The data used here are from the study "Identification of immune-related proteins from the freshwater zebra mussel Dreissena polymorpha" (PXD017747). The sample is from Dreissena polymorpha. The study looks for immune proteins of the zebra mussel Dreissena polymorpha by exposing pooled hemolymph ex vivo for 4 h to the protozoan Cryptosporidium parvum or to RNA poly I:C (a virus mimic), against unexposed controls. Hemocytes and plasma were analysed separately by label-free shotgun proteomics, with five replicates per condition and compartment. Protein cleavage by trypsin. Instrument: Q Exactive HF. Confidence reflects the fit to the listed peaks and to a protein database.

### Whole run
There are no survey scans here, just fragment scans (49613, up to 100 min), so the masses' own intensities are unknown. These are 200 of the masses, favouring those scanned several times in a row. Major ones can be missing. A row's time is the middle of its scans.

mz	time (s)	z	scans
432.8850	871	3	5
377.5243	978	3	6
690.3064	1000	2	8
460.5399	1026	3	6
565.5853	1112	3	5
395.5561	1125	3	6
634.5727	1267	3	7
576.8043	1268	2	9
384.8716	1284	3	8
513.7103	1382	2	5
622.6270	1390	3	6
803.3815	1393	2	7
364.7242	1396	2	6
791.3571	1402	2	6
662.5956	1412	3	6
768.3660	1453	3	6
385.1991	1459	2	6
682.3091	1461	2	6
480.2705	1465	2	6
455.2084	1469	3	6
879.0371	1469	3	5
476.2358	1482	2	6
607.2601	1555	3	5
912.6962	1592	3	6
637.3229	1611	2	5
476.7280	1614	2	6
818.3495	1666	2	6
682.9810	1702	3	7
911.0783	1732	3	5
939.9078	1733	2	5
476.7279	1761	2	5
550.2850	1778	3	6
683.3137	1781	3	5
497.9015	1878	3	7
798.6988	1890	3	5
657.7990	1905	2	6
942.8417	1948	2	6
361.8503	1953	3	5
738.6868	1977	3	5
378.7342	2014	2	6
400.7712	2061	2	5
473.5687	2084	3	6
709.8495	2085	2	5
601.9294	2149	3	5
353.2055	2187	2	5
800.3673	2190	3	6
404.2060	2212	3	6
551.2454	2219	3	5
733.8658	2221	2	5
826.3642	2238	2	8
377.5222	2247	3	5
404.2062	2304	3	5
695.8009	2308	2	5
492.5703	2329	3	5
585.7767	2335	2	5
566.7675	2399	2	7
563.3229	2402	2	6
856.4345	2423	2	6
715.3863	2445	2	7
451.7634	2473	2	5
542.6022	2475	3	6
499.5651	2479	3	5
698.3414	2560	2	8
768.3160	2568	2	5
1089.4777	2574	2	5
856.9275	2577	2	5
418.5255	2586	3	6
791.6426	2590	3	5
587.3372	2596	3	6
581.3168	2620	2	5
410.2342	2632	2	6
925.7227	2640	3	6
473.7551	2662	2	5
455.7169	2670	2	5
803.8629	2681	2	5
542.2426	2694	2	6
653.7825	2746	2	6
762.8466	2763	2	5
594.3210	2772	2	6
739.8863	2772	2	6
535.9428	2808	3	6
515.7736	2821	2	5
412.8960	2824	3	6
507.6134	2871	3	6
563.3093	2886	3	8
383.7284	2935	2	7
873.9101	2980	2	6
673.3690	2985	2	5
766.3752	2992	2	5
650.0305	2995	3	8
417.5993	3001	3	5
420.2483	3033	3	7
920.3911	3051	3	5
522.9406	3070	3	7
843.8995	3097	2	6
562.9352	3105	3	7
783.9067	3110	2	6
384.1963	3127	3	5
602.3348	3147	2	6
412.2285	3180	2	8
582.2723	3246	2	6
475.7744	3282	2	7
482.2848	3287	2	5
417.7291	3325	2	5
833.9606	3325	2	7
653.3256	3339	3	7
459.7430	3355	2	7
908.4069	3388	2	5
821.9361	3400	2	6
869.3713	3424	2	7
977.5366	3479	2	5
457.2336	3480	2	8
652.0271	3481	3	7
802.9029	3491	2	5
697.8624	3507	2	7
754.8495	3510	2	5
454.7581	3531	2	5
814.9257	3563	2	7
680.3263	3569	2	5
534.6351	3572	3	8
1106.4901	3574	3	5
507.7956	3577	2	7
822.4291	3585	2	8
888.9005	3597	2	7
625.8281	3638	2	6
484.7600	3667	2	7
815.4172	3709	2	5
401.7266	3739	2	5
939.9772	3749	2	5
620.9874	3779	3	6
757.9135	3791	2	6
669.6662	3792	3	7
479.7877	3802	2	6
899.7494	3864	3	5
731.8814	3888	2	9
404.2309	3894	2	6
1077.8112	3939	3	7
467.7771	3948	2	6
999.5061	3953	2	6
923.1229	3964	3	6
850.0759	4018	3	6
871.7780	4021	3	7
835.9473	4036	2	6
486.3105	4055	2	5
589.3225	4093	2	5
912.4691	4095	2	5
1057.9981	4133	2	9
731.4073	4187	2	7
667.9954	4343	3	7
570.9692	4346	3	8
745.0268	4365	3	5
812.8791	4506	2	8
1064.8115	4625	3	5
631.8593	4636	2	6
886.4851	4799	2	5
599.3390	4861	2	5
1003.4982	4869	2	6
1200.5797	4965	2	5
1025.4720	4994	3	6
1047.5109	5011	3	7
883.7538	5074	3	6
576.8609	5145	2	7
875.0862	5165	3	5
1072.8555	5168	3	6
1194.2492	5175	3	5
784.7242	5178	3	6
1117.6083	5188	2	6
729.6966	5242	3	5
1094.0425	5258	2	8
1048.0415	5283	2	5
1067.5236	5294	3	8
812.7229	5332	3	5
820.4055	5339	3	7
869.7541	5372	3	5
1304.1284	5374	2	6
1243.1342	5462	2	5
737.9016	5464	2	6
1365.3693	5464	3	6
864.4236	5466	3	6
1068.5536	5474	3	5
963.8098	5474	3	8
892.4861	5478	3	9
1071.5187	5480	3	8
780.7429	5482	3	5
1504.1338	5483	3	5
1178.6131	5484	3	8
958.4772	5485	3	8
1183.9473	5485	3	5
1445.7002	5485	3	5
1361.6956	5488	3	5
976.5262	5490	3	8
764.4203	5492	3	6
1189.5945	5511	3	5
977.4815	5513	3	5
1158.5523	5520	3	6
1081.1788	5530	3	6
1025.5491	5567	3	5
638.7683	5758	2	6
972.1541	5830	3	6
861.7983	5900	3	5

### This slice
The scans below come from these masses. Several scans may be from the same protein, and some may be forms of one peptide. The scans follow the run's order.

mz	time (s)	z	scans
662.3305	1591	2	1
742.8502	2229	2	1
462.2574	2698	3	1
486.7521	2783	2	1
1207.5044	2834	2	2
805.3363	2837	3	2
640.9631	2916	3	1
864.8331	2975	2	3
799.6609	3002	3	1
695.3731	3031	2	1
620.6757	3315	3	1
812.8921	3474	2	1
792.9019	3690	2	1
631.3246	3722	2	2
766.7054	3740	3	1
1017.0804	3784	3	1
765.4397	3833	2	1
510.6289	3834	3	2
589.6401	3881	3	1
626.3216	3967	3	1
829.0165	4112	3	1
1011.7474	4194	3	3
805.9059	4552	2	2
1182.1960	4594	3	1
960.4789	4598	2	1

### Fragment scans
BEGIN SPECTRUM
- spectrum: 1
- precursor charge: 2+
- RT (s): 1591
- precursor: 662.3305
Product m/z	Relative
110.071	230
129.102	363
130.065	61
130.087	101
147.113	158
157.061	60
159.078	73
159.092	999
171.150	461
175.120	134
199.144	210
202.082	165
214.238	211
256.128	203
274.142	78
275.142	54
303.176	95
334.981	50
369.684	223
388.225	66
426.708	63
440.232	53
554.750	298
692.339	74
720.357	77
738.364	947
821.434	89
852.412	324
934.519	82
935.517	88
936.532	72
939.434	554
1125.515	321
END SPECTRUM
Proposed peptide: VVWSNPSNHGAR (confidence 0.99)
Protein: Aspartate aminotransferase (DPMN_164092, A0A9D4ESB0)
Interpreted peaks: 110.07 (imm H) | 159.09 (imm W) | 171.15 (a2+) | 175.12 (y1+) | 199.14 (b2+) | 202.08 (internal SN) | 303.18 (y3+) | 369.68 (y7++) | 426.71 (y8++) | 440.23 (y4+) | 554.75 (y10-NH3++) | 720.36 (y7-H2O+) | 738.36 (y7+) | 852.41 (y8+) | 939.43 (y9+) | 1125.52 (y10+)

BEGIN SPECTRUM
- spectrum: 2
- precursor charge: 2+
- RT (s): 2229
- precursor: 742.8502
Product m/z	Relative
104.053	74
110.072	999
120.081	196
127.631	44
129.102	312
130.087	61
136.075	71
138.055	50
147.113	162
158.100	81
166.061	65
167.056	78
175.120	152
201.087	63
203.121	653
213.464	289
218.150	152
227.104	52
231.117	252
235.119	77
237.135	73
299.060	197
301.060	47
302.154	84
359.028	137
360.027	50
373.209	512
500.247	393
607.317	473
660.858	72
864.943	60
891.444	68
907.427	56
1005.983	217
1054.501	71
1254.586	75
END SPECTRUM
Proposed peptide: MVAEFNADPHPEK (confidence 0.90)
Protein: Aspartate aminotransferase (DPMN_164092, A0A9D4ESB0)
Interpreted peaks: 104.05 (imm M) | 110.07 (imm H) | 120.08 (imm F) | 129.10 (y1-H2O+) | 130.09 (y1-NH3+) | 147.11 (y1+) | 201.09 (internal AE) | 203.12 (a2+) | 227.10 (internal PE) | 231.12 (b2+) | 235.12 (internal PH) | 302.15 (b3+) | 373.21 (y3+) | 607.32 (y5+) | 907.43 (y8+) | 1054.50 (y9+) | 1254.59 (y11+)

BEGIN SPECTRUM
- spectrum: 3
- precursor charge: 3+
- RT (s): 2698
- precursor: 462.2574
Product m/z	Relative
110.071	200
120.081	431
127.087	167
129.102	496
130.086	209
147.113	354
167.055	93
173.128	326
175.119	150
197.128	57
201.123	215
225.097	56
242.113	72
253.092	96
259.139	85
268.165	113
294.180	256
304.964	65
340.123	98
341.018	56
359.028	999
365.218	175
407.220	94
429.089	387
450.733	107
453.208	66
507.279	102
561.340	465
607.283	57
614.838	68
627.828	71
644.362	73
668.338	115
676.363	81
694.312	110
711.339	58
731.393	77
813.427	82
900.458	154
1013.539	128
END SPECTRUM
Proposed peptide: ISK(carb)LSHDPVAFK (confidence 0.75); alternatively (carb)-ISKLSHDPVAFK (confidence 0.15)
The doubt is over which residue is modified.
Protein: C1q domain-containing protein (DPMN_163973, A0A9D4EUZ5)
Interpreted peaks under the best match: 110.07 (imm H) | 120.08 (imm F) | 129.10 (y1-H2O+) | 130.09 (y1-NH3+) | 147.11 (y1+) | 173.13 (a2+) | 197.13 (internal PV) | 201.12 (b2+) | 225.10 (internal SH) | 253.09 (internal HD) | 259.14 (internal SK(carb)) | 268.17 (internal PVA) | 294.18 (y2+) | 340.12 (internal SHD) | 365.22 (y3+) | 407.22 (y7++) | 450.73 (y8++) | 453.21 (internal LSHD) | 507.28 (y9++) | 561.34 (y5+) | 627.83 (y11-NH3++) | 676.36 (y6+) | 813.43 (y7+) | 900.46 (y8+) | 1013.54 (y9+)

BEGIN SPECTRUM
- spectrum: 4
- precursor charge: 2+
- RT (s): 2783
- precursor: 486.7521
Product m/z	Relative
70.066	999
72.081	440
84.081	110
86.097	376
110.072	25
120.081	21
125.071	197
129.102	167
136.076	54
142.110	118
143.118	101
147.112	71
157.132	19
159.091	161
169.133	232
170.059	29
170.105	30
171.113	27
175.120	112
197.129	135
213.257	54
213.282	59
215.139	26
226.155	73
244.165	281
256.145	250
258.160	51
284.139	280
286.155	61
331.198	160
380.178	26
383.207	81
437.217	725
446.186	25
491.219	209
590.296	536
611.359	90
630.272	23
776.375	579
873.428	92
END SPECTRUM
Proposed peptide: VPWVC(cam)SPK (confidence 0.99)
Protein: Uncharacterized protein (DPMN_017991, A0A9D4NHY1)
Interpreted peaks: 70.07 (imm P) | 72.08 (imm V) | 84.08 (imm K-NH3) | 129.10 (y1-H2O+) | 147.11 (y1+) | 159.09 (imm W) | 169.13 (a2+) | 197.13 (b2+) | 226.16 (y2-H2O+) | 244.17 (y2+) | 256.15 (internal PW-CO) | 258.16 (internal WV-CO) | 284.14 (internal PW) | 286.16 (internal WV) | 331.20 (y3+) | 380.18 (y6-NH3++) | 383.21 (b3+) | 437.22 (y7++) | 446.19 (internal WVC(cam)) | 590.30 (y5+) | 630.27 (internal PWVC(cam)S) | 776.38 (y6+) | 873.43 (y7+)

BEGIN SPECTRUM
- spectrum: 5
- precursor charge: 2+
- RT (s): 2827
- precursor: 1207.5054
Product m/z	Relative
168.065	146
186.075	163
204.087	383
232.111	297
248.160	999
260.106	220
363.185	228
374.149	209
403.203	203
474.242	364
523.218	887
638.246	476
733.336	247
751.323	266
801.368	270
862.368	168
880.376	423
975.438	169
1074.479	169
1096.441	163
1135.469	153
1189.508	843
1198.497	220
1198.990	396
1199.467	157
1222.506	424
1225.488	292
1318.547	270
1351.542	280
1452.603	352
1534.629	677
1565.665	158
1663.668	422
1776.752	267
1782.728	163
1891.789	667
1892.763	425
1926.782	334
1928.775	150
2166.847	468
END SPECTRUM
Proposed peptide: VC(cam)NGVRDC(cam)LDETDELDC(cam)DTK (confidence 0.99)
Protein: C1q domain-containing protein (DPMN_163973, A0A9D4EUZ5)
Interpreted peaks: 232.11 (a2+) | 248.16 (y2+) | 260.11 (b2+) | 363.19 (y3+) | 374.15 (b3+) | 523.22 (y4+) | 638.25 (y5+) | 751.32 (y6+) | 801.37 (b7+) | 862.37 (y7-H2O+) | 880.38 (y7+) | 1074.48 (b9+) | 1096.44 (y9+) | 1189.51 (b10+) | 1198.50 (prec-H2O++) | 1198.99 (prec-NH3++) | 1225.49 (y10+) | 1318.55 (b11+) | 1534.63 (b13+) | 1663.67 (b14+) | 1776.75 (b15+) | 1891.79 (b16+) | 2166.85 (b18+)
Apparently also in the isolation window: C(cam)VGGIGSGC(cam)LTESC(cam)NQC(cam)VANNR (2+), giving 403.20 (y3+) | 474.24 (y4+) | 733.34 (y6+) | 975.44 (y8+) | 1135.47 (y9+) | 1222.51 (y10+) | 1351.54 (y11+) | 1452.60 (y12+) | 1782.73 (y15+) | 1926.78 (y17+)

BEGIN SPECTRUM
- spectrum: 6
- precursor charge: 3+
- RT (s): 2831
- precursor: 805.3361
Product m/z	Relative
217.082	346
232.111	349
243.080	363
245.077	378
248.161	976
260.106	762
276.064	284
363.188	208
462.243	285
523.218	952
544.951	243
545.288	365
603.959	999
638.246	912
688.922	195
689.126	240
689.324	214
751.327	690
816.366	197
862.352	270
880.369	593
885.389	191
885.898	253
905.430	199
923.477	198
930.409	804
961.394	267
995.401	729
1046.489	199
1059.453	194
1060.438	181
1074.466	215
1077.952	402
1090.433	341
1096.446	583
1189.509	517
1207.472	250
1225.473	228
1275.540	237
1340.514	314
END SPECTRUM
The same neutral mass as scan 5, at another charge and at about the same time. Shared peaks include that scan's b10+, y2+, y3+, y4+, y5+, y6+, y7+ and y9+.
Proposed peptide: VC(cam)NGVRDC(cam)LDETDELDC(cam)DTK (confidence 0.99)
Protein: C1q domain-containing protein (DPMN_163973, A0A9D4EUZ5)
Interpreted peaks: 217.08 (internal TD) | 232.11 (a2+) | 245.08 (internal DE) | 248.16 (y2+) | 260.11 (b2+) | 276.06 (internal DC(cam)) | 363.19 (y3+) | 523.22 (y4+) | 638.25 (y5+) | 751.33 (y6+) | 862.35 (y7-H2O+) | 880.37 (y7+) | 961.39 (b8+) | 995.40 (y8+) | 1077.95 (y18++) | 1096.45 (y9+) | 1189.51 (b10+) | 1207.47 (y10-H2O+) | 1340.51 (y11+)

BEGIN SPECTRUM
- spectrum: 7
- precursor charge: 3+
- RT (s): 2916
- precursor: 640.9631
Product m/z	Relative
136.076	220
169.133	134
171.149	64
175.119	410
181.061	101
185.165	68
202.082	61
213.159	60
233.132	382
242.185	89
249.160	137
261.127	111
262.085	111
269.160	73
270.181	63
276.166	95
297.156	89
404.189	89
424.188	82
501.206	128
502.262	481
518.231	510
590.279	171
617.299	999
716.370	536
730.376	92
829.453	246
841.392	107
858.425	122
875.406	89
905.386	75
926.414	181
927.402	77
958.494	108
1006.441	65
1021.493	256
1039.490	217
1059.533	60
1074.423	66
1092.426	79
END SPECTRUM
Proposed peptide: GGSLC(cam)SGNETELVVNNDR (confidence 0.99)
Protein: Uncharacterized protein (DPMN_089093, A0A9D4KVR5)
Interpreted peaks: 175.12 (y1+) | 185.17 (internal LV-CO) | 202.08 (b3+) | 213.16 (internal LV) | 297.16 (b4-H2O+) | 404.19 (y3+) | 501.21 (y4-NH3+) | 518.23 (y4+) | 617.30 (y5+) | 716.37 (y6+) | 829.45 (y7+) | 958.49 (y8+) | 1059.53 (y9+) | 1074.42 (b11-H2O+) | 1092.43 (b11+)

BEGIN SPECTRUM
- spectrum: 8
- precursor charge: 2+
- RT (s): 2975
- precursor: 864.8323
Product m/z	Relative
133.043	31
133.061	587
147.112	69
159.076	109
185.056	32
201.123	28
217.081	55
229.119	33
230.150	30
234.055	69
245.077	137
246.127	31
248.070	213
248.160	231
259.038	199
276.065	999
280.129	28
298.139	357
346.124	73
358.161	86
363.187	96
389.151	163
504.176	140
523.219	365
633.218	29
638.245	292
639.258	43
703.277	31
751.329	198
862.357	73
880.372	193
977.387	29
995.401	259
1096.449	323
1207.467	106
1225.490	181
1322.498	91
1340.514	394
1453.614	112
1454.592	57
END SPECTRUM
Compared with scan 6, the neutral mass is about 685.34 Da lighter. The peaks in common include scan 6's y3+, y4+, y5+, y6+, y7+, y8+, y9+ and y11+. Moved by the same mass: scan 6's b8+ to 276.07 (b2+ here), b10+ to 504.18 (b4+ here).
Proposed peptide: DC(cam)LDETDELDC(cam)DTK (confidence 0.99)
Protein: C1q domain-containing protein (DPMN_163973, A0A9D4EUZ5)
Interpreted peaks: 133.04 (imm C(cam)) | 147.11 (y1+) | 201.12 (internal LD-CO) | 217.08 (internal TD) | 229.12 (internal LD) | 230.15 (y2-H2O+) | 245.08 (internal DE) | 248.07 (a2+) | 248.16 (y2+) | 276.07 (b2+) | 346.12 (internal DET) | 358.16 (internal LDE) | 363.19 (y3+) | 389.15 (b3+) | 504.18 (b4+) | 523.22 (y4+) | 633.22 (b5+) | 638.25 (y5+) | 751.33 (y6+) | 862.36 (y7-H2O+) | 880.37 (y7+) | 977.39 (y8-H2O+) | 995.40 (y8+) | 1096.45 (y9+) | 1207.47 (y10-H2O+) | 1225.49 (y10+) | 1322.50 (y11-H2O+) | 1340.51 (y11+)

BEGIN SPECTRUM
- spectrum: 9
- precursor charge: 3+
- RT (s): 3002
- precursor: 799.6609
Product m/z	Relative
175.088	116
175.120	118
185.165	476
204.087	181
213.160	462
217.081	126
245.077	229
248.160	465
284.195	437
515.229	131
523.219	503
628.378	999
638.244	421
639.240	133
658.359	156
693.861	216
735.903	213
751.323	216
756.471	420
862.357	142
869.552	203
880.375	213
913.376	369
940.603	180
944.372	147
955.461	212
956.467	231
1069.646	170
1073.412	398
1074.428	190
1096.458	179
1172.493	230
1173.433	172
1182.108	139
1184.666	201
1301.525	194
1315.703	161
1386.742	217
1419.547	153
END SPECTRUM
Proposed peptide: VC(cam)N(-nh3)GVRDC(cam)LDETDELDC(cam)DTK (confidence 0.35)
Protein: C1q domain-containing protein (DPMN_163973, A0A9D4EUZ5), if the peptide is right
Interpreted peaks: 248.16 (y2+) | 523.22 (y4+) | 638.24 (y5+) | 751.32 (y6+) | 862.36 (y7-H2O+) | 880.38 (y7+) | 944.37 (b8+) | 1096.46 (y9+) | 1172.49 (b10+) | 1301.53 (b11+)

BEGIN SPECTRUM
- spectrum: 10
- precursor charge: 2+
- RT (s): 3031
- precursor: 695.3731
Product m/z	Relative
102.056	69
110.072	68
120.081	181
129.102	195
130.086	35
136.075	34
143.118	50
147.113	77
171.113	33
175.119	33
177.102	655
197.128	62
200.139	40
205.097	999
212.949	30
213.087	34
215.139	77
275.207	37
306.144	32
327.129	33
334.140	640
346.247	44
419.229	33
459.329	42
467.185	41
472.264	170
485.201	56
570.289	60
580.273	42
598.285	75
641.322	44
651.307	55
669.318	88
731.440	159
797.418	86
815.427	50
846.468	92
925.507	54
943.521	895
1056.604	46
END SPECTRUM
Proposed peptide: GFEIPDGGSALAKK (confidence 0.99)
Protein: C1q domain-containing protein (DPMN_163973, A0A9D4EUZ5)
Interpreted peaks: 102.06 (imm E) | 120.08 (imm F) | 129.10 (y1-H2O+) | 130.09 (y1-NH3+) | 147.11 (y1+) | 177.10 (a2+) | 200.14 (internal AK) | 205.10 (b2+) | 213.09 (internal PD) | 275.21 (y2+) | 306.14 (a3+) | 327.13 (internal PDGG) | 334.14 (b3+) | 346.25 (y3+) | 459.33 (y4+) | 472.26 (y10++) | 485.20 (internal PDGGSA) | 731.44 (y8+) | 846.47 (y9+) | 925.51 (y10-H2O+) | 943.52 (y10+) | 1056.60 (y11+)

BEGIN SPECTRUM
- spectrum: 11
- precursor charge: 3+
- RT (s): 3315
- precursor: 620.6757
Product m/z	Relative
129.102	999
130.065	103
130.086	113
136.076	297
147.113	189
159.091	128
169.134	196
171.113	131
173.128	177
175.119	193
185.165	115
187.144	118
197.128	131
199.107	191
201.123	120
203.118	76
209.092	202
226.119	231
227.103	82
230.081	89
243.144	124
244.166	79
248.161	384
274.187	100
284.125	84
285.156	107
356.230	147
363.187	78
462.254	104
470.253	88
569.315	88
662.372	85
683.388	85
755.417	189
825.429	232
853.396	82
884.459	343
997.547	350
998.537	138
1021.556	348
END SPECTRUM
Proposed peptide: TPEGINVKPVYTVVDTK (confidence 0.99)
Protein: methylmalonyl-CoA mutase (DPMN_058799, A0A9D4C2V9)
Interpreted peaks: 129.10 (y1-H2O+) | 130.09 (y1-NH3+) | 136.08 (imm Y) | 147.11 (y1+) | 171.11 (a2+) | 199.11 (b2+) | 248.16 (y2+) | 284.13 (internal PEG) | 285.16 (internal GIN) | 363.19 (y3+) | 462.25 (y4+) | 662.37 (y6+) | 825.43 (y7+) | 1021.56 (y9+)

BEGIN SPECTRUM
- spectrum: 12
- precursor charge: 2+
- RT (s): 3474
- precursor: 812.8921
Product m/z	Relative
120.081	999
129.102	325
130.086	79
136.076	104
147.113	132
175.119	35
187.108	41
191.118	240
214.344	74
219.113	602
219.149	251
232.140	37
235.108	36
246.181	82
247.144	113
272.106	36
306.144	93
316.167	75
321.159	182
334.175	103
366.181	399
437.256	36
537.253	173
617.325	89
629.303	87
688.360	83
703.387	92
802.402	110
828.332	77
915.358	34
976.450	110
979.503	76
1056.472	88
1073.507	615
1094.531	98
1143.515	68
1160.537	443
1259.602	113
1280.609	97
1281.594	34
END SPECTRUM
Proposed peptide: FAFVSPC(pam)NANQEVK (confidence 0.90)
Protein: Uncharacterized protein (DPMN_089093, A0A9D4KVR5)
Interpreted peaks: 120.08 (imm F) | 129.10 (y1-H2O+) | 130.09 (y1-NH3+) | 147.11 (y1+) | 187.11 (internal VS) | 191.12 (a2+) | 219.11 (b2+) | 219.15 (internal FV-CO) | 246.18 (y2+) | 247.14 (internal FV) | 272.11 (internal PC(pam)) | 316.17 (internal FVS-H2O) | 334.18 (internal FVS) | 366.18 (b3+) | 537.25 (y9++) | 617.33 (y5+) | 688.36 (y6+) | 802.40 (y7+) | 976.45 (y8+) | 1056.47 (y9-NH3+) | 1073.51 (y9+) | 1143.52 (y10-NH3+) | 1160.54 (y10+) | 1259.60 (y11+)

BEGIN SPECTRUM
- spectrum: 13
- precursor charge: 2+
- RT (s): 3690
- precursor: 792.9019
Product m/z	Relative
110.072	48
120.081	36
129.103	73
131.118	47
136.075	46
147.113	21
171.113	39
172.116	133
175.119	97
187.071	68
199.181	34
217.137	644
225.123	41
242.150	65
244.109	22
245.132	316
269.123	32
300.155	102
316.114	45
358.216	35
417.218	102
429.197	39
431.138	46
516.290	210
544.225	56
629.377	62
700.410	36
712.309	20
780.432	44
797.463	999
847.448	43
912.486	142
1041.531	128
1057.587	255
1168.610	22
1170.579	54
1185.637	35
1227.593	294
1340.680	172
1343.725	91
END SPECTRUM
Proposed peptide: MILGEEDPAIVQNR (confidence 0.90)
Protein: Aspartate aminotransferase (DPMN_164092, A0A9D4ESB0)
Interpreted peaks: 171.11 (internal LG) | 175.12 (y1+) | 187.07 (internal GE) | 217.14 (a2+) | 245.13 (b2+) | 300.16 (internal LGE) | 316.11 (internal GEE) | 358.22 (b3+) | 417.22 (y3+) | 429.20 (internal LGEE) | 431.14 (internal GEED) | 516.29 (y4+) | 629.38 (y5+) | 700.41 (y6+) | 780.43 (y7-NH3+) | 797.46 (y7+) | 912.49 (y8+) | 1041.53 (y9+) | 1170.58 (y10+) | 1227.59 (y11+) | 1340.68 (y12+)

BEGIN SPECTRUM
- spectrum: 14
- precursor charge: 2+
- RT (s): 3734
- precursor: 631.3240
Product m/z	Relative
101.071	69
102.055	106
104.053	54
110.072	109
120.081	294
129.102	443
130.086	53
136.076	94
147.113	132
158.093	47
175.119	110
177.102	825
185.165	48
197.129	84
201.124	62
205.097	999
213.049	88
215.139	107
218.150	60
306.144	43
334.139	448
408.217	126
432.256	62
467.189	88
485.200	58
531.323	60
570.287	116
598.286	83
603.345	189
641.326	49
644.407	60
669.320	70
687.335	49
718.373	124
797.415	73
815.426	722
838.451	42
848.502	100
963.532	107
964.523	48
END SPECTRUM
Compared with scan 10, the neutral mass is about 128.10 Da lighter. Shared peaks include scan 10's b2+, b3+ and y1+. Moved by the same mass, divided by the ion's charge: that scan's y3+ to 218.15 (y2+ here), y8+ to 603.35 (y7+ here), y9+ to 718.37 (y8+ here), y10+ to 815.43 (y9+ here), y10++ to 408.22 (y9++ here).
Proposed peptide: GFEIPDGGSALAK (confidence 0.99)
Protein: C1q domain-containing protein (DPMN_163973, A0A9D4EUZ5)
Interpreted peaks: 102.06 (imm E) | 120.08 (imm F) | 129.10 (y1-H2O+) | 130.09 (y1-NH3+) | 147.11 (y1+) | 177.10 (a2+) | 201.12 (y2-NH3+) | 205.10 (b2+) | 218.15 (y2+) | 306.14 (a3+) | 334.14 (b3+) | 408.22 (y9++) | 485.20 (internal PDGGSA) | 603.35 (y7+) | 718.37 (y8+) | 797.42 (y9-H2O+) | 815.43 (y9+)
Apparently also in the isolation window: KQDLTDKVDGFLVTGVR (3+), giving 175.12 (y1+) | 432.26 (y4+) | 531.32 (y5+) | 644.41 (y6+) | 848.50 (y8+) | 963.53 (y9+)

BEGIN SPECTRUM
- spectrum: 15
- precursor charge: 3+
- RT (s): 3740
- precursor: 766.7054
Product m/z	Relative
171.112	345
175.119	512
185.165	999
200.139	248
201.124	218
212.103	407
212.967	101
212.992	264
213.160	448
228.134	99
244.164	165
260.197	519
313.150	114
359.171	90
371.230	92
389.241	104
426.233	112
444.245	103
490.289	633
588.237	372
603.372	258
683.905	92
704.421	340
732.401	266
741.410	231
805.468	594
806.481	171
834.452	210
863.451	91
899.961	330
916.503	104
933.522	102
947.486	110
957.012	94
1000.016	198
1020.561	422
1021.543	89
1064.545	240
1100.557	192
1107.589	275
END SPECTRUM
Proposed peptide: VLSGSPNFNDC(cam)SSQTTITELK (confidence 0.99)
Protein: C1q domain-containing protein (DPMN_163973, A0A9D4EUZ5)
Interpreted peaks: 185.17 (a2+) | 201.12 (internal LS) | 212.10 (internal PN) | 213.16 (b2+) | 260.20 (y2+) | 359.17 (internal PNF) | 371.23 (y3-H2O+) | 389.24 (y3+) | 426.23 (b5-H2O+) | 444.25 (b5+) | 490.29 (y4+) | 603.37 (y5+) | 704.42 (y6+) | 805.47 (y7+) | 916.50 (y8-NH3+) | 933.52 (y8+) | 1020.56 (y9+) | 1107.59 (y10+)

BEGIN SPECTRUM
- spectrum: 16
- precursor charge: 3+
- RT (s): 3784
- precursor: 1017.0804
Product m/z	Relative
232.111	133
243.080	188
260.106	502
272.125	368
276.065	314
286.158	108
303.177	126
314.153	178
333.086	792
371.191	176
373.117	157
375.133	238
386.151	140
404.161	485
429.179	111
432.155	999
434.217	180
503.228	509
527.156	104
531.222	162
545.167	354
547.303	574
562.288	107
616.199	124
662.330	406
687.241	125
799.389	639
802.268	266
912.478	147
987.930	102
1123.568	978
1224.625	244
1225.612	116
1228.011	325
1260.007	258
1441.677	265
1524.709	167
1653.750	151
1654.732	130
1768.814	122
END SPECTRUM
Proposed peptide: VC(cam)DGVPDC(cam)GDAADEM(ox)GC(cam)TPNIHDLMQR (confidence 0.99)
Protein: C1q domain-containing protein (DPMN_163973, A0A9D4EUZ5)
Interpreted peaks: 232.11 (a2+) | 260.11 (b2+) | 272.13 (internal DGV) | 276.07 (internal C(cam)D) | 303.18 (y2+) | 333.09 (internal C(cam)DG) | 373.12 (internal PDC(cam)) | 375.13 (b3+) | 404.16 (a4+) | 432.16 (b4+) | 434.22 (y3+) | 503.23 (a5+) | 531.22 (b5+) | 545.17 (internal PDC(cam)GD) | 547.30 (y4+) | 562.29 (y9++) | 616.20 (internal PDC(cam)GDA) | 662.33 (y5+) | 799.39 (y6+) | 912.48 (y7+) | 987.93 (y17++) | 1123.57 (y9+) | 1224.63 (y10+) | 1228.01 (y22-CH4SO++) | 1260.01 (y22++) | 1441.68 (y12+) | 1524.71 (y13-CH4SO+) | 1653.75 (y14-CH4SO+)

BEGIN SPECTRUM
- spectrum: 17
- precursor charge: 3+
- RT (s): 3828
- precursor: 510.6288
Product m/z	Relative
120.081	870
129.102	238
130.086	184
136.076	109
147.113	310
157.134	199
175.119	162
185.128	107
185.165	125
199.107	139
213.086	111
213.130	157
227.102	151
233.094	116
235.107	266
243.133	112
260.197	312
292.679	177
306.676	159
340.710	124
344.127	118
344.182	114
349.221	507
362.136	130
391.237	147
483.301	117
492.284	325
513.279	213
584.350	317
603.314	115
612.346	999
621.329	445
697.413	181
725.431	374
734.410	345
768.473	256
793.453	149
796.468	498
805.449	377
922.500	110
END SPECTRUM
Proposed peptide: VLRNELAIETMLK (confidence 0.99)
Protein: C1q domain-containing protein (DPMN_143351, A0A9D4GDI4)
Interpreted peaks: 129.10 (y1-H2O+) | 130.09 (y1-NH3+) | 147.11 (y1+) | 157.13 (internal LA-CO) | 185.13 (internal LA) | 185.17 (a2+) | 233.09 (internal TM) | 243.13 (internal EL) | 260.20 (y2+) | 306.68 (b5++) | 344.13 (internal ETM-H2O) | 344.18 (internal IET) | 362.14 (internal ETM) | 391.24 (y3+) | 483.30 (b4+) | 492.28 (y4+) | 513.28 (internal LRNE) | 584.35 (a5+) | 603.31 (y5-H2O+) | 612.35 (b5+) | 621.33 (y5+) | 725.43 (b6+) | 734.41 (y6+) | 768.47 (a7+) | 796.47 (b7+) | 805.45 (y7+)

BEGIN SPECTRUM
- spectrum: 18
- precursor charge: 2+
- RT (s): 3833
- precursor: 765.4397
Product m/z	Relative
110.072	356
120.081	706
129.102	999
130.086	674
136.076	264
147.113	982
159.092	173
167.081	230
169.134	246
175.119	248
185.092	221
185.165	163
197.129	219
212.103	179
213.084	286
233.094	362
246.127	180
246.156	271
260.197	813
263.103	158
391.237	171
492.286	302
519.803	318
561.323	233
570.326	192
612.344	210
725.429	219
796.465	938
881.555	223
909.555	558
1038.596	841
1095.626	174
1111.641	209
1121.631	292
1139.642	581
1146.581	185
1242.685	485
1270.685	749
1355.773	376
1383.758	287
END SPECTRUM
The same neutral mass as scan 17, in a different charge state and at about the same time. Shared peaks include that scan's b5+, b6+, b7+, y1+, y2+, y3+ and y4+.
Proposed peptide: VLRNELAIETMLK (confidence 0.99)
Protein: C1q domain-containing protein (DPMN_143351, A0A9D4GDI4)
Interpreted peaks: 129.10 (y1-H2O+) | 130.09 (y1-NH3+) | 147.11 (y1+) | 185.17 (a2+) | 233.09 (internal TM) | 260.20 (y2+) | 391.24 (y3+) | 492.29 (y4+) | 519.80 (b9++) | 561.32 (b10-H2O++) | 570.33 (b10++) | 612.34 (b5+) | 725.43 (b6+) | 796.47 (b7+) | 881.56 (a8+) | 909.56 (b8+) | 1038.60 (b9+) | 1111.64 (a10+) | 1121.63 (b10-H2O+) | 1139.64 (b10+) | 1242.69 (a11+) | 1270.69 (b11+) | 1355.77 (a12+) | 1383.76 (b12+)

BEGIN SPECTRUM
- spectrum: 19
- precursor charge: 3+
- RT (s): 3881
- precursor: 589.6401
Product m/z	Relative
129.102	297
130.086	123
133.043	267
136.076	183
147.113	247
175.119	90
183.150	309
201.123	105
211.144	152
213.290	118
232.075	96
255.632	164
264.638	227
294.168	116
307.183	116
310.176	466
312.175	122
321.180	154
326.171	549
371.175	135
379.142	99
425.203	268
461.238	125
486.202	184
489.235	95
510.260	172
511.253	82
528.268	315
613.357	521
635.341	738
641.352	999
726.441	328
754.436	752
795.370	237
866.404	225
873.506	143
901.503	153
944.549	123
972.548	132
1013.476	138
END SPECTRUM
Proposed peptide: RHFSLLFAC(cam)PIDYK (confidence 0.99)
Protein: C1q domain-containing protein (DPMN_163973, A0A9D4EUZ5)
Interpreted peaks: 129.10 (y1-H2O+) | 130.09 (y1-NH3+) | 133.04 (imm C(cam)) | 136.08 (imm Y) | 147.11 (y1+) | 183.15 (internal PI-CO) | 201.12 (internal SL) | 211.14 (internal PI) | 232.08 (internal AC(cam)) | 255.63 (b4-H2O++) | 264.64 (b4++) | 294.17 (b2+) | 310.18 (y2+) | 312.18 (b5-H2O++) | 321.18 (b5++) | 326.17 (internal PID) | 371.18 (internal C(cam)PI) | 379.14 (internal FAC(cam)) | 425.20 (y3+) | 486.20 (internal C(cam)PID) | 489.24 (internal PIDY) | 510.26 (b4-H2O+) | 528.27 (b4+) | 613.36 (a5+) | 635.34 (y5+) | 641.35 (b5+) | 726.44 (a6+) | 754.44 (b6+) | 795.37 (y6+) | 866.40 (y7+) | 873.51 (a7+) | 901.50 (b7+) | 944.55 (a8+) | 972.55 (b8+) | 1013.48 (y8+)

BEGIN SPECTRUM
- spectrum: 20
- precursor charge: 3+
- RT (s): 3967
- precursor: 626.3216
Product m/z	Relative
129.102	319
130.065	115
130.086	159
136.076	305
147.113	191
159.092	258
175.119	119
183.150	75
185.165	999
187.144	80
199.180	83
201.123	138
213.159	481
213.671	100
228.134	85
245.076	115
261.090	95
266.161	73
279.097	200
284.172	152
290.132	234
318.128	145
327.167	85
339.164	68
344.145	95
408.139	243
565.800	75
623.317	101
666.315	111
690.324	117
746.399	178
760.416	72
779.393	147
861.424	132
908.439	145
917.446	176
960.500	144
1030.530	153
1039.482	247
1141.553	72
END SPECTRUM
Proposed peptide: VIYDEVQLNLGN(deam)AYHK (confidence 0.75); alternatively VIYDEVQLN(deam)LGNAYHK (confidence 0.05)
The doubt is over which residue is modified.
Protein: C1q domain-containing protein (DPMN_163973, A0A9D4EUZ5), if the peptide is right
Interpreted peaks under the best match: 129.10 (y1-H2O+) | 130.09 (y1-NH3+) | 136.08 (imm Y) | 147.11 (y1+) | 185.17 (a2+) | 213.16 (b2+) | 228.13 (internal VQ) | 245.08 (internal DE) | 266.16 (y2-H2O+) | 279.10 (internal YD) | 284.17 (y2+) | 344.15 (internal DEV) | 408.14 (internal YDE) | 690.32 (y6+) | 917.45 (y8+) | 960.50 (b8+) | 1030.53 (y9+) | 1141.55 (y10-NH3+)

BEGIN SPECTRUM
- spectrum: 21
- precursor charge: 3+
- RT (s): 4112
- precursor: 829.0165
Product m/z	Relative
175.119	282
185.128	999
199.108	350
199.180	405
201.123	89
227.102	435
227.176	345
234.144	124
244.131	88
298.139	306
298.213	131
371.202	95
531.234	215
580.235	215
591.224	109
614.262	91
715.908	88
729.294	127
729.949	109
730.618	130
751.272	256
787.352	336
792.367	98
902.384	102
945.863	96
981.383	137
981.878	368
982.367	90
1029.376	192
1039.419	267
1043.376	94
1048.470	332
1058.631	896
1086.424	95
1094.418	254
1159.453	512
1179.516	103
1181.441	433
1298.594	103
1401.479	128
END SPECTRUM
Proposed peptide: ALLPEAC(cam)GVDMFPC(cam)DGAQC(cam)HSK with a sodium ion in place of a proton (+21.982 Da); the site is not settled (confidence 0.90)
Protein: C1q domain-containing protein (DPMN_163973, A0A9D4EUZ5)
Interpreted peaks: 185.13 (b2+) | 234.14 (y2+) | 298.14 (internal PEA) | 298.21 (b3+) | 371.20 (y3+) | 531.23 (y4+) | 580.24 (y10++) | 614.26 (internal PEAC(cam)GV) | 729.95 (y19+++) | 787.35 (y7+) | 902.38 (y8+) | 945.86 (y16++) | 981.38 (y17++) | 1048.47 (b10+) | 1094.42 (y19++) | 1159.45 (y10+) | 1179.52 (b11+)

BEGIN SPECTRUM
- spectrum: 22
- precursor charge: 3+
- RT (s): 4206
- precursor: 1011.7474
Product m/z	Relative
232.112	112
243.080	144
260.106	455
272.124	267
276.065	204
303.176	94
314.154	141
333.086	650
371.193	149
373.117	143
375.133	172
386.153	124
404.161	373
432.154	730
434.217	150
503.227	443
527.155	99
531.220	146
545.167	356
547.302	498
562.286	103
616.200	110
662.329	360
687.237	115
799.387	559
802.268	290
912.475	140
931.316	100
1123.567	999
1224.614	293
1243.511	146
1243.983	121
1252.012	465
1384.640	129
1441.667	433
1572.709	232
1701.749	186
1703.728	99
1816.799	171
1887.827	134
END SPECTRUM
Compared with scan 16, this peptide measures about 16.00 Da lighter. Shared peaks include scan 16's y4+, y5+, y6+, y7+, y9+, y9++, y10+ and y12+. Shifted by that mass, divided by the ion's charge: scan 16's y22++ to 1252.01.
Proposed peptide: VC(cam)DGVPDC(cam)GDAADEMGC(cam)TPNIHDLMQR (confidence 0.99)
Protein: C1q domain-containing protein (DPMN_163973, A0A9D4EUZ5)
Interpreted peaks: 232.11 (a2+) | 260.11 (b2+) | 272.12 (internal DGV) | 276.07 (internal C(cam)D) | 303.18 (y2+) | 333.09 (internal C(cam)DG) | 373.12 (internal PDC(cam)) | 375.13 (b3+) | 404.16 (a4+) | 432.15 (b4+) | 434.22 (y3+) | 503.23 (a5+) | 531.22 (b5+) | 545.17 (internal PDC(cam)GD) | 547.30 (y4+) | 562.29 (y9++) | 616.20 (internal PDC(cam)GDA) | 662.33 (y5+) | 799.39 (y6+) | 912.48 (y7+) | 1123.57 (y9+) | 1224.61 (y10+) | 1252.01 (y22++) | 1384.64 (y11+) | 1441.67 (y12+) | 1572.71 (y13+) | 1701.75 (y14+) | 1887.83 (y16+)

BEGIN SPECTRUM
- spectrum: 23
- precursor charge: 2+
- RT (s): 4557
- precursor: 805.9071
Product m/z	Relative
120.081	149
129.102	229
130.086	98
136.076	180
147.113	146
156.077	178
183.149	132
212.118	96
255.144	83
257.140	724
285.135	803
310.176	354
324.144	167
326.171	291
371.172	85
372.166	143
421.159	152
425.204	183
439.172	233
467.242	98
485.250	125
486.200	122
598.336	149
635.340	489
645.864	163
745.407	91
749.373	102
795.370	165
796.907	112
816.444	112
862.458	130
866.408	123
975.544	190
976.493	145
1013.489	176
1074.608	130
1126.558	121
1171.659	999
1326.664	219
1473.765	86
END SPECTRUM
Compared with scan 19, this peptide measures about 156.10 Da lighter. Recurring here: scan 19's y1+, y2+, y3+, y5+, y6+ and y7+. Shifted by that mass: that scan's b4+ to 372.17 (b3+ here), b5+ to 485.25 (b4+ here), b6+ to 598.34 (b5+ here), b7+ to 745.41 (b6+ here), b8+ to 816.44 (b7+ here).
Proposed peptide: HFSLLFAC(cam)PIDYK (confidence 0.99)
Protein: C1q domain-containing protein (DPMN_163973, A0A9D4EUZ5)
Interpreted peaks: 120.08 (imm F) | 129.10 (y1-H2O+) | 130.09 (y1-NH3+) | 136.08 (imm Y) | 147.11 (y1+) | 257.14 (a2+) | 285.14 (b2+) | 310.18 (y2+) | 326.17 (internal PID) | 371.17 (internal C(cam)PI) | 372.17 (b3+) | 425.20 (y3+) | 467.24 (b4-H2O+) | 485.25 (b4+) | 486.20 (internal C(cam)PID) | 598.34 (b5+) | 635.34 (y5+) | 745.41 (b6+) | 795.37 (y6+) | 796.91 (prec-H2O++) | 816.44 (b7+) | 866.41 (y7+) | 1126.56 (y9+)
Apparently also in the isolation window: WDHPVLLQYWPR (2+), giving 439.17 (b3+) | 749.37 (y5+) | 862.46 (y6+) | 975.54 (y7+) | 1074.61 (y8+) | 1171.66 (y9+)

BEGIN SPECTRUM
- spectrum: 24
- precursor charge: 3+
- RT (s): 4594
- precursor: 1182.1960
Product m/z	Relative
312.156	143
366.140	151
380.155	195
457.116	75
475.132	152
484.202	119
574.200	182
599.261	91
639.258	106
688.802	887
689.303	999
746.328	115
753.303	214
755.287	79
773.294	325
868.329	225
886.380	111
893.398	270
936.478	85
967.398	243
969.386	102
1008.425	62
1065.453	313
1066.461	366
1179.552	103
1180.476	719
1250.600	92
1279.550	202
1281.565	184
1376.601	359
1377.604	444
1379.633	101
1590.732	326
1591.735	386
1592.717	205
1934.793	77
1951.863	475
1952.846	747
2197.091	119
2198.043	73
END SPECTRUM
Proposed peptide: not identified

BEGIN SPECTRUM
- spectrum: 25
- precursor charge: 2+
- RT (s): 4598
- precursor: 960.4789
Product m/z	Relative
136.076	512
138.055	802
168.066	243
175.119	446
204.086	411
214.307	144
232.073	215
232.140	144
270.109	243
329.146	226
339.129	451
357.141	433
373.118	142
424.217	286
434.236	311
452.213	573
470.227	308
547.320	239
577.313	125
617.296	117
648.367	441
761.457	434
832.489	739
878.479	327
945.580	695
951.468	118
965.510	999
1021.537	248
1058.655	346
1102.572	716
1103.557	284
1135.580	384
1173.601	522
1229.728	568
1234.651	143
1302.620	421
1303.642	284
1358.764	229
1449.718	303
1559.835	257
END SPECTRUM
Proposed peptide: AC(cam)ESNEGNLLALTITASR (confidence 0.99)
Protein: methylmalonyl-CoA mutase (DPMN_058799, A0A9D4C2V9)
Interpreted peaks: 175.12 (y1+) | 232.07 (b2+) | 434.24 (y4+) | 547.32 (y5+) | 648.37 (y6+) | 761.46 (y7+) | 832.49 (y8+) | 945.58 (y9+) | 951.47 (prec-H2O++) | 1058.66 (y10+) | 1229.73 (y12+) | 1358.76 (y13+) | 1559.84 (y15+)

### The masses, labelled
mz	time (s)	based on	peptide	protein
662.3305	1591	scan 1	VVWSNPSNHGAR	Aspartate aminotransferase (A0A9D4ESB0)
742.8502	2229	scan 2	MVAEFNADPHPEK	Aspartate aminotransferase (A0A9D4ESB0)
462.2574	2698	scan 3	ISK(carb)LSHDPVAFK (site uncertain)	C1q domain-containing protein (A0A9D4EUZ5)
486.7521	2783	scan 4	VPWVC(cam)SPK	Uncharacterized protein (A0A9D4NHY1)
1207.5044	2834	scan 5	VC(cam)NGVRDC(cam)LDETDELDC(cam)DTK	C1q domain-containing protein (A0A9D4EUZ5)
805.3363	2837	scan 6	VC(cam)NGVRDC(cam)LDETDELDC(cam)DTK	C1q domain-containing protein (A0A9D4EUZ5)
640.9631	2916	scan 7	GGSLC(cam)SGNETELVVNNDR	Uncharacterized protein (A0A9D4KVR5)
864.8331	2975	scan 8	DC(cam)LDETDELDC(cam)DTK	C1q domain-containing protein (A0A9D4EUZ5)
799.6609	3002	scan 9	VC(cam)N(-nh3)GVRDC(cam)LDETDELDC(cam)DTK (only a guess)	C1q domain-containing protein (A0A9D4EUZ5), if the peptide is right
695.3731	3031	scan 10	GFEIPDGGSALAKK	C1q domain-containing protein (A0A9D4EUZ5)
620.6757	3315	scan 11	TPEGINVKPVYTVVDTK	methylmalonyl-CoA mutase (A0A9D4C2V9)
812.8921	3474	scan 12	FAFVSPC(pam)NANQEVK	Uncharacterized protein (A0A9D4KVR5)
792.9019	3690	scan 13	MILGEEDPAIVQNR	Aspartate aminotransferase (A0A9D4ESB0)
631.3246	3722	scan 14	GFEIPDGGSALAK	C1q domain-containing protein (A0A9D4EUZ5)
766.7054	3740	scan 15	VLSGSPNFNDC(cam)SSQTTITELK	C1q domain-containing protein (A0A9D4EUZ5)
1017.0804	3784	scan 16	VC(cam)DGVPDC(cam)GDAADEM(ox)GC(cam)TPNIHDLMQR	C1q domain-containing protein (A0A9D4EUZ5)
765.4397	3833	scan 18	VLRNELAIETMLK	C1q domain-containing protein (A0A9D4GDI4)
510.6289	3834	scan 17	VLRNELAIETMLK	C1q domain-containing protein (A0A9D4GDI4)
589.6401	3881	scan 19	RHFSLLFAC(cam)PIDYK	C1q domain-containing protein (A0A9D4EUZ5)
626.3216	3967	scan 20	VIYDEVQLNLGN(deam)AYHK (uncertain)	C1q domain-containing protein (A0A9D4EUZ5), if the peptide is right
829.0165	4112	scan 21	ALLPEAC(cam)GVDMFPC(cam)DGAQC(cam)HSK + a sodium ion in place of a proton (+21.982 Da) (site open)	C1q domain-containing protein (A0A9D4EUZ5)
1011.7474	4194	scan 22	VC(cam)DGVPDC(cam)GDAADEMGC(cam)TPNIHDLMQR	C1q domain-containing protein (A0A9D4EUZ5)
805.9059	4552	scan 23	HFSLLFAC(cam)PIDYK	C1q domain-containing protein (A0A9D4EUZ5)
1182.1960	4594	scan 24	not assigned	-
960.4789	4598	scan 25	AC(cam)ESNEGNLLALTITASR	methylmalonyl-CoA mutase (A0A9D4C2V9)

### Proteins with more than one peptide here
- Scans 1, 2 and 13: 3 peptides of Aspartate aminotransferase (DPMN_164092, A0A9D4ESB0). These scans cover residues 19-31, 85-98 and 286-297 of its 412 residues.
- Scans 3, 5, 6, 8, 10, 14, 15, 16, 19, 21, 22 and 23: 10 peptides of C1q domain-containing protein (DPMN_163973, A0A9D4EUZ5). These scans cover residues 33-46, 126-139, 152-193, 231-257, 272-283 and 354-374 of its 408 residues. Scans 9 and 20 may belong here too.
- Scans 7 and 12: 2 peptides of Uncharacterized protein (DPMN_089093, A0A9D4KVR5). These scans cover residues 68-85 and 135-148 of its 150 residues.
- Scans 11 and 25: 2 peptides of methylmalonyl-CoA mutase (DPMN_058799, A0A9D4C2V9). These scans cover residues 71-87 and 548-565 of its 759 residues.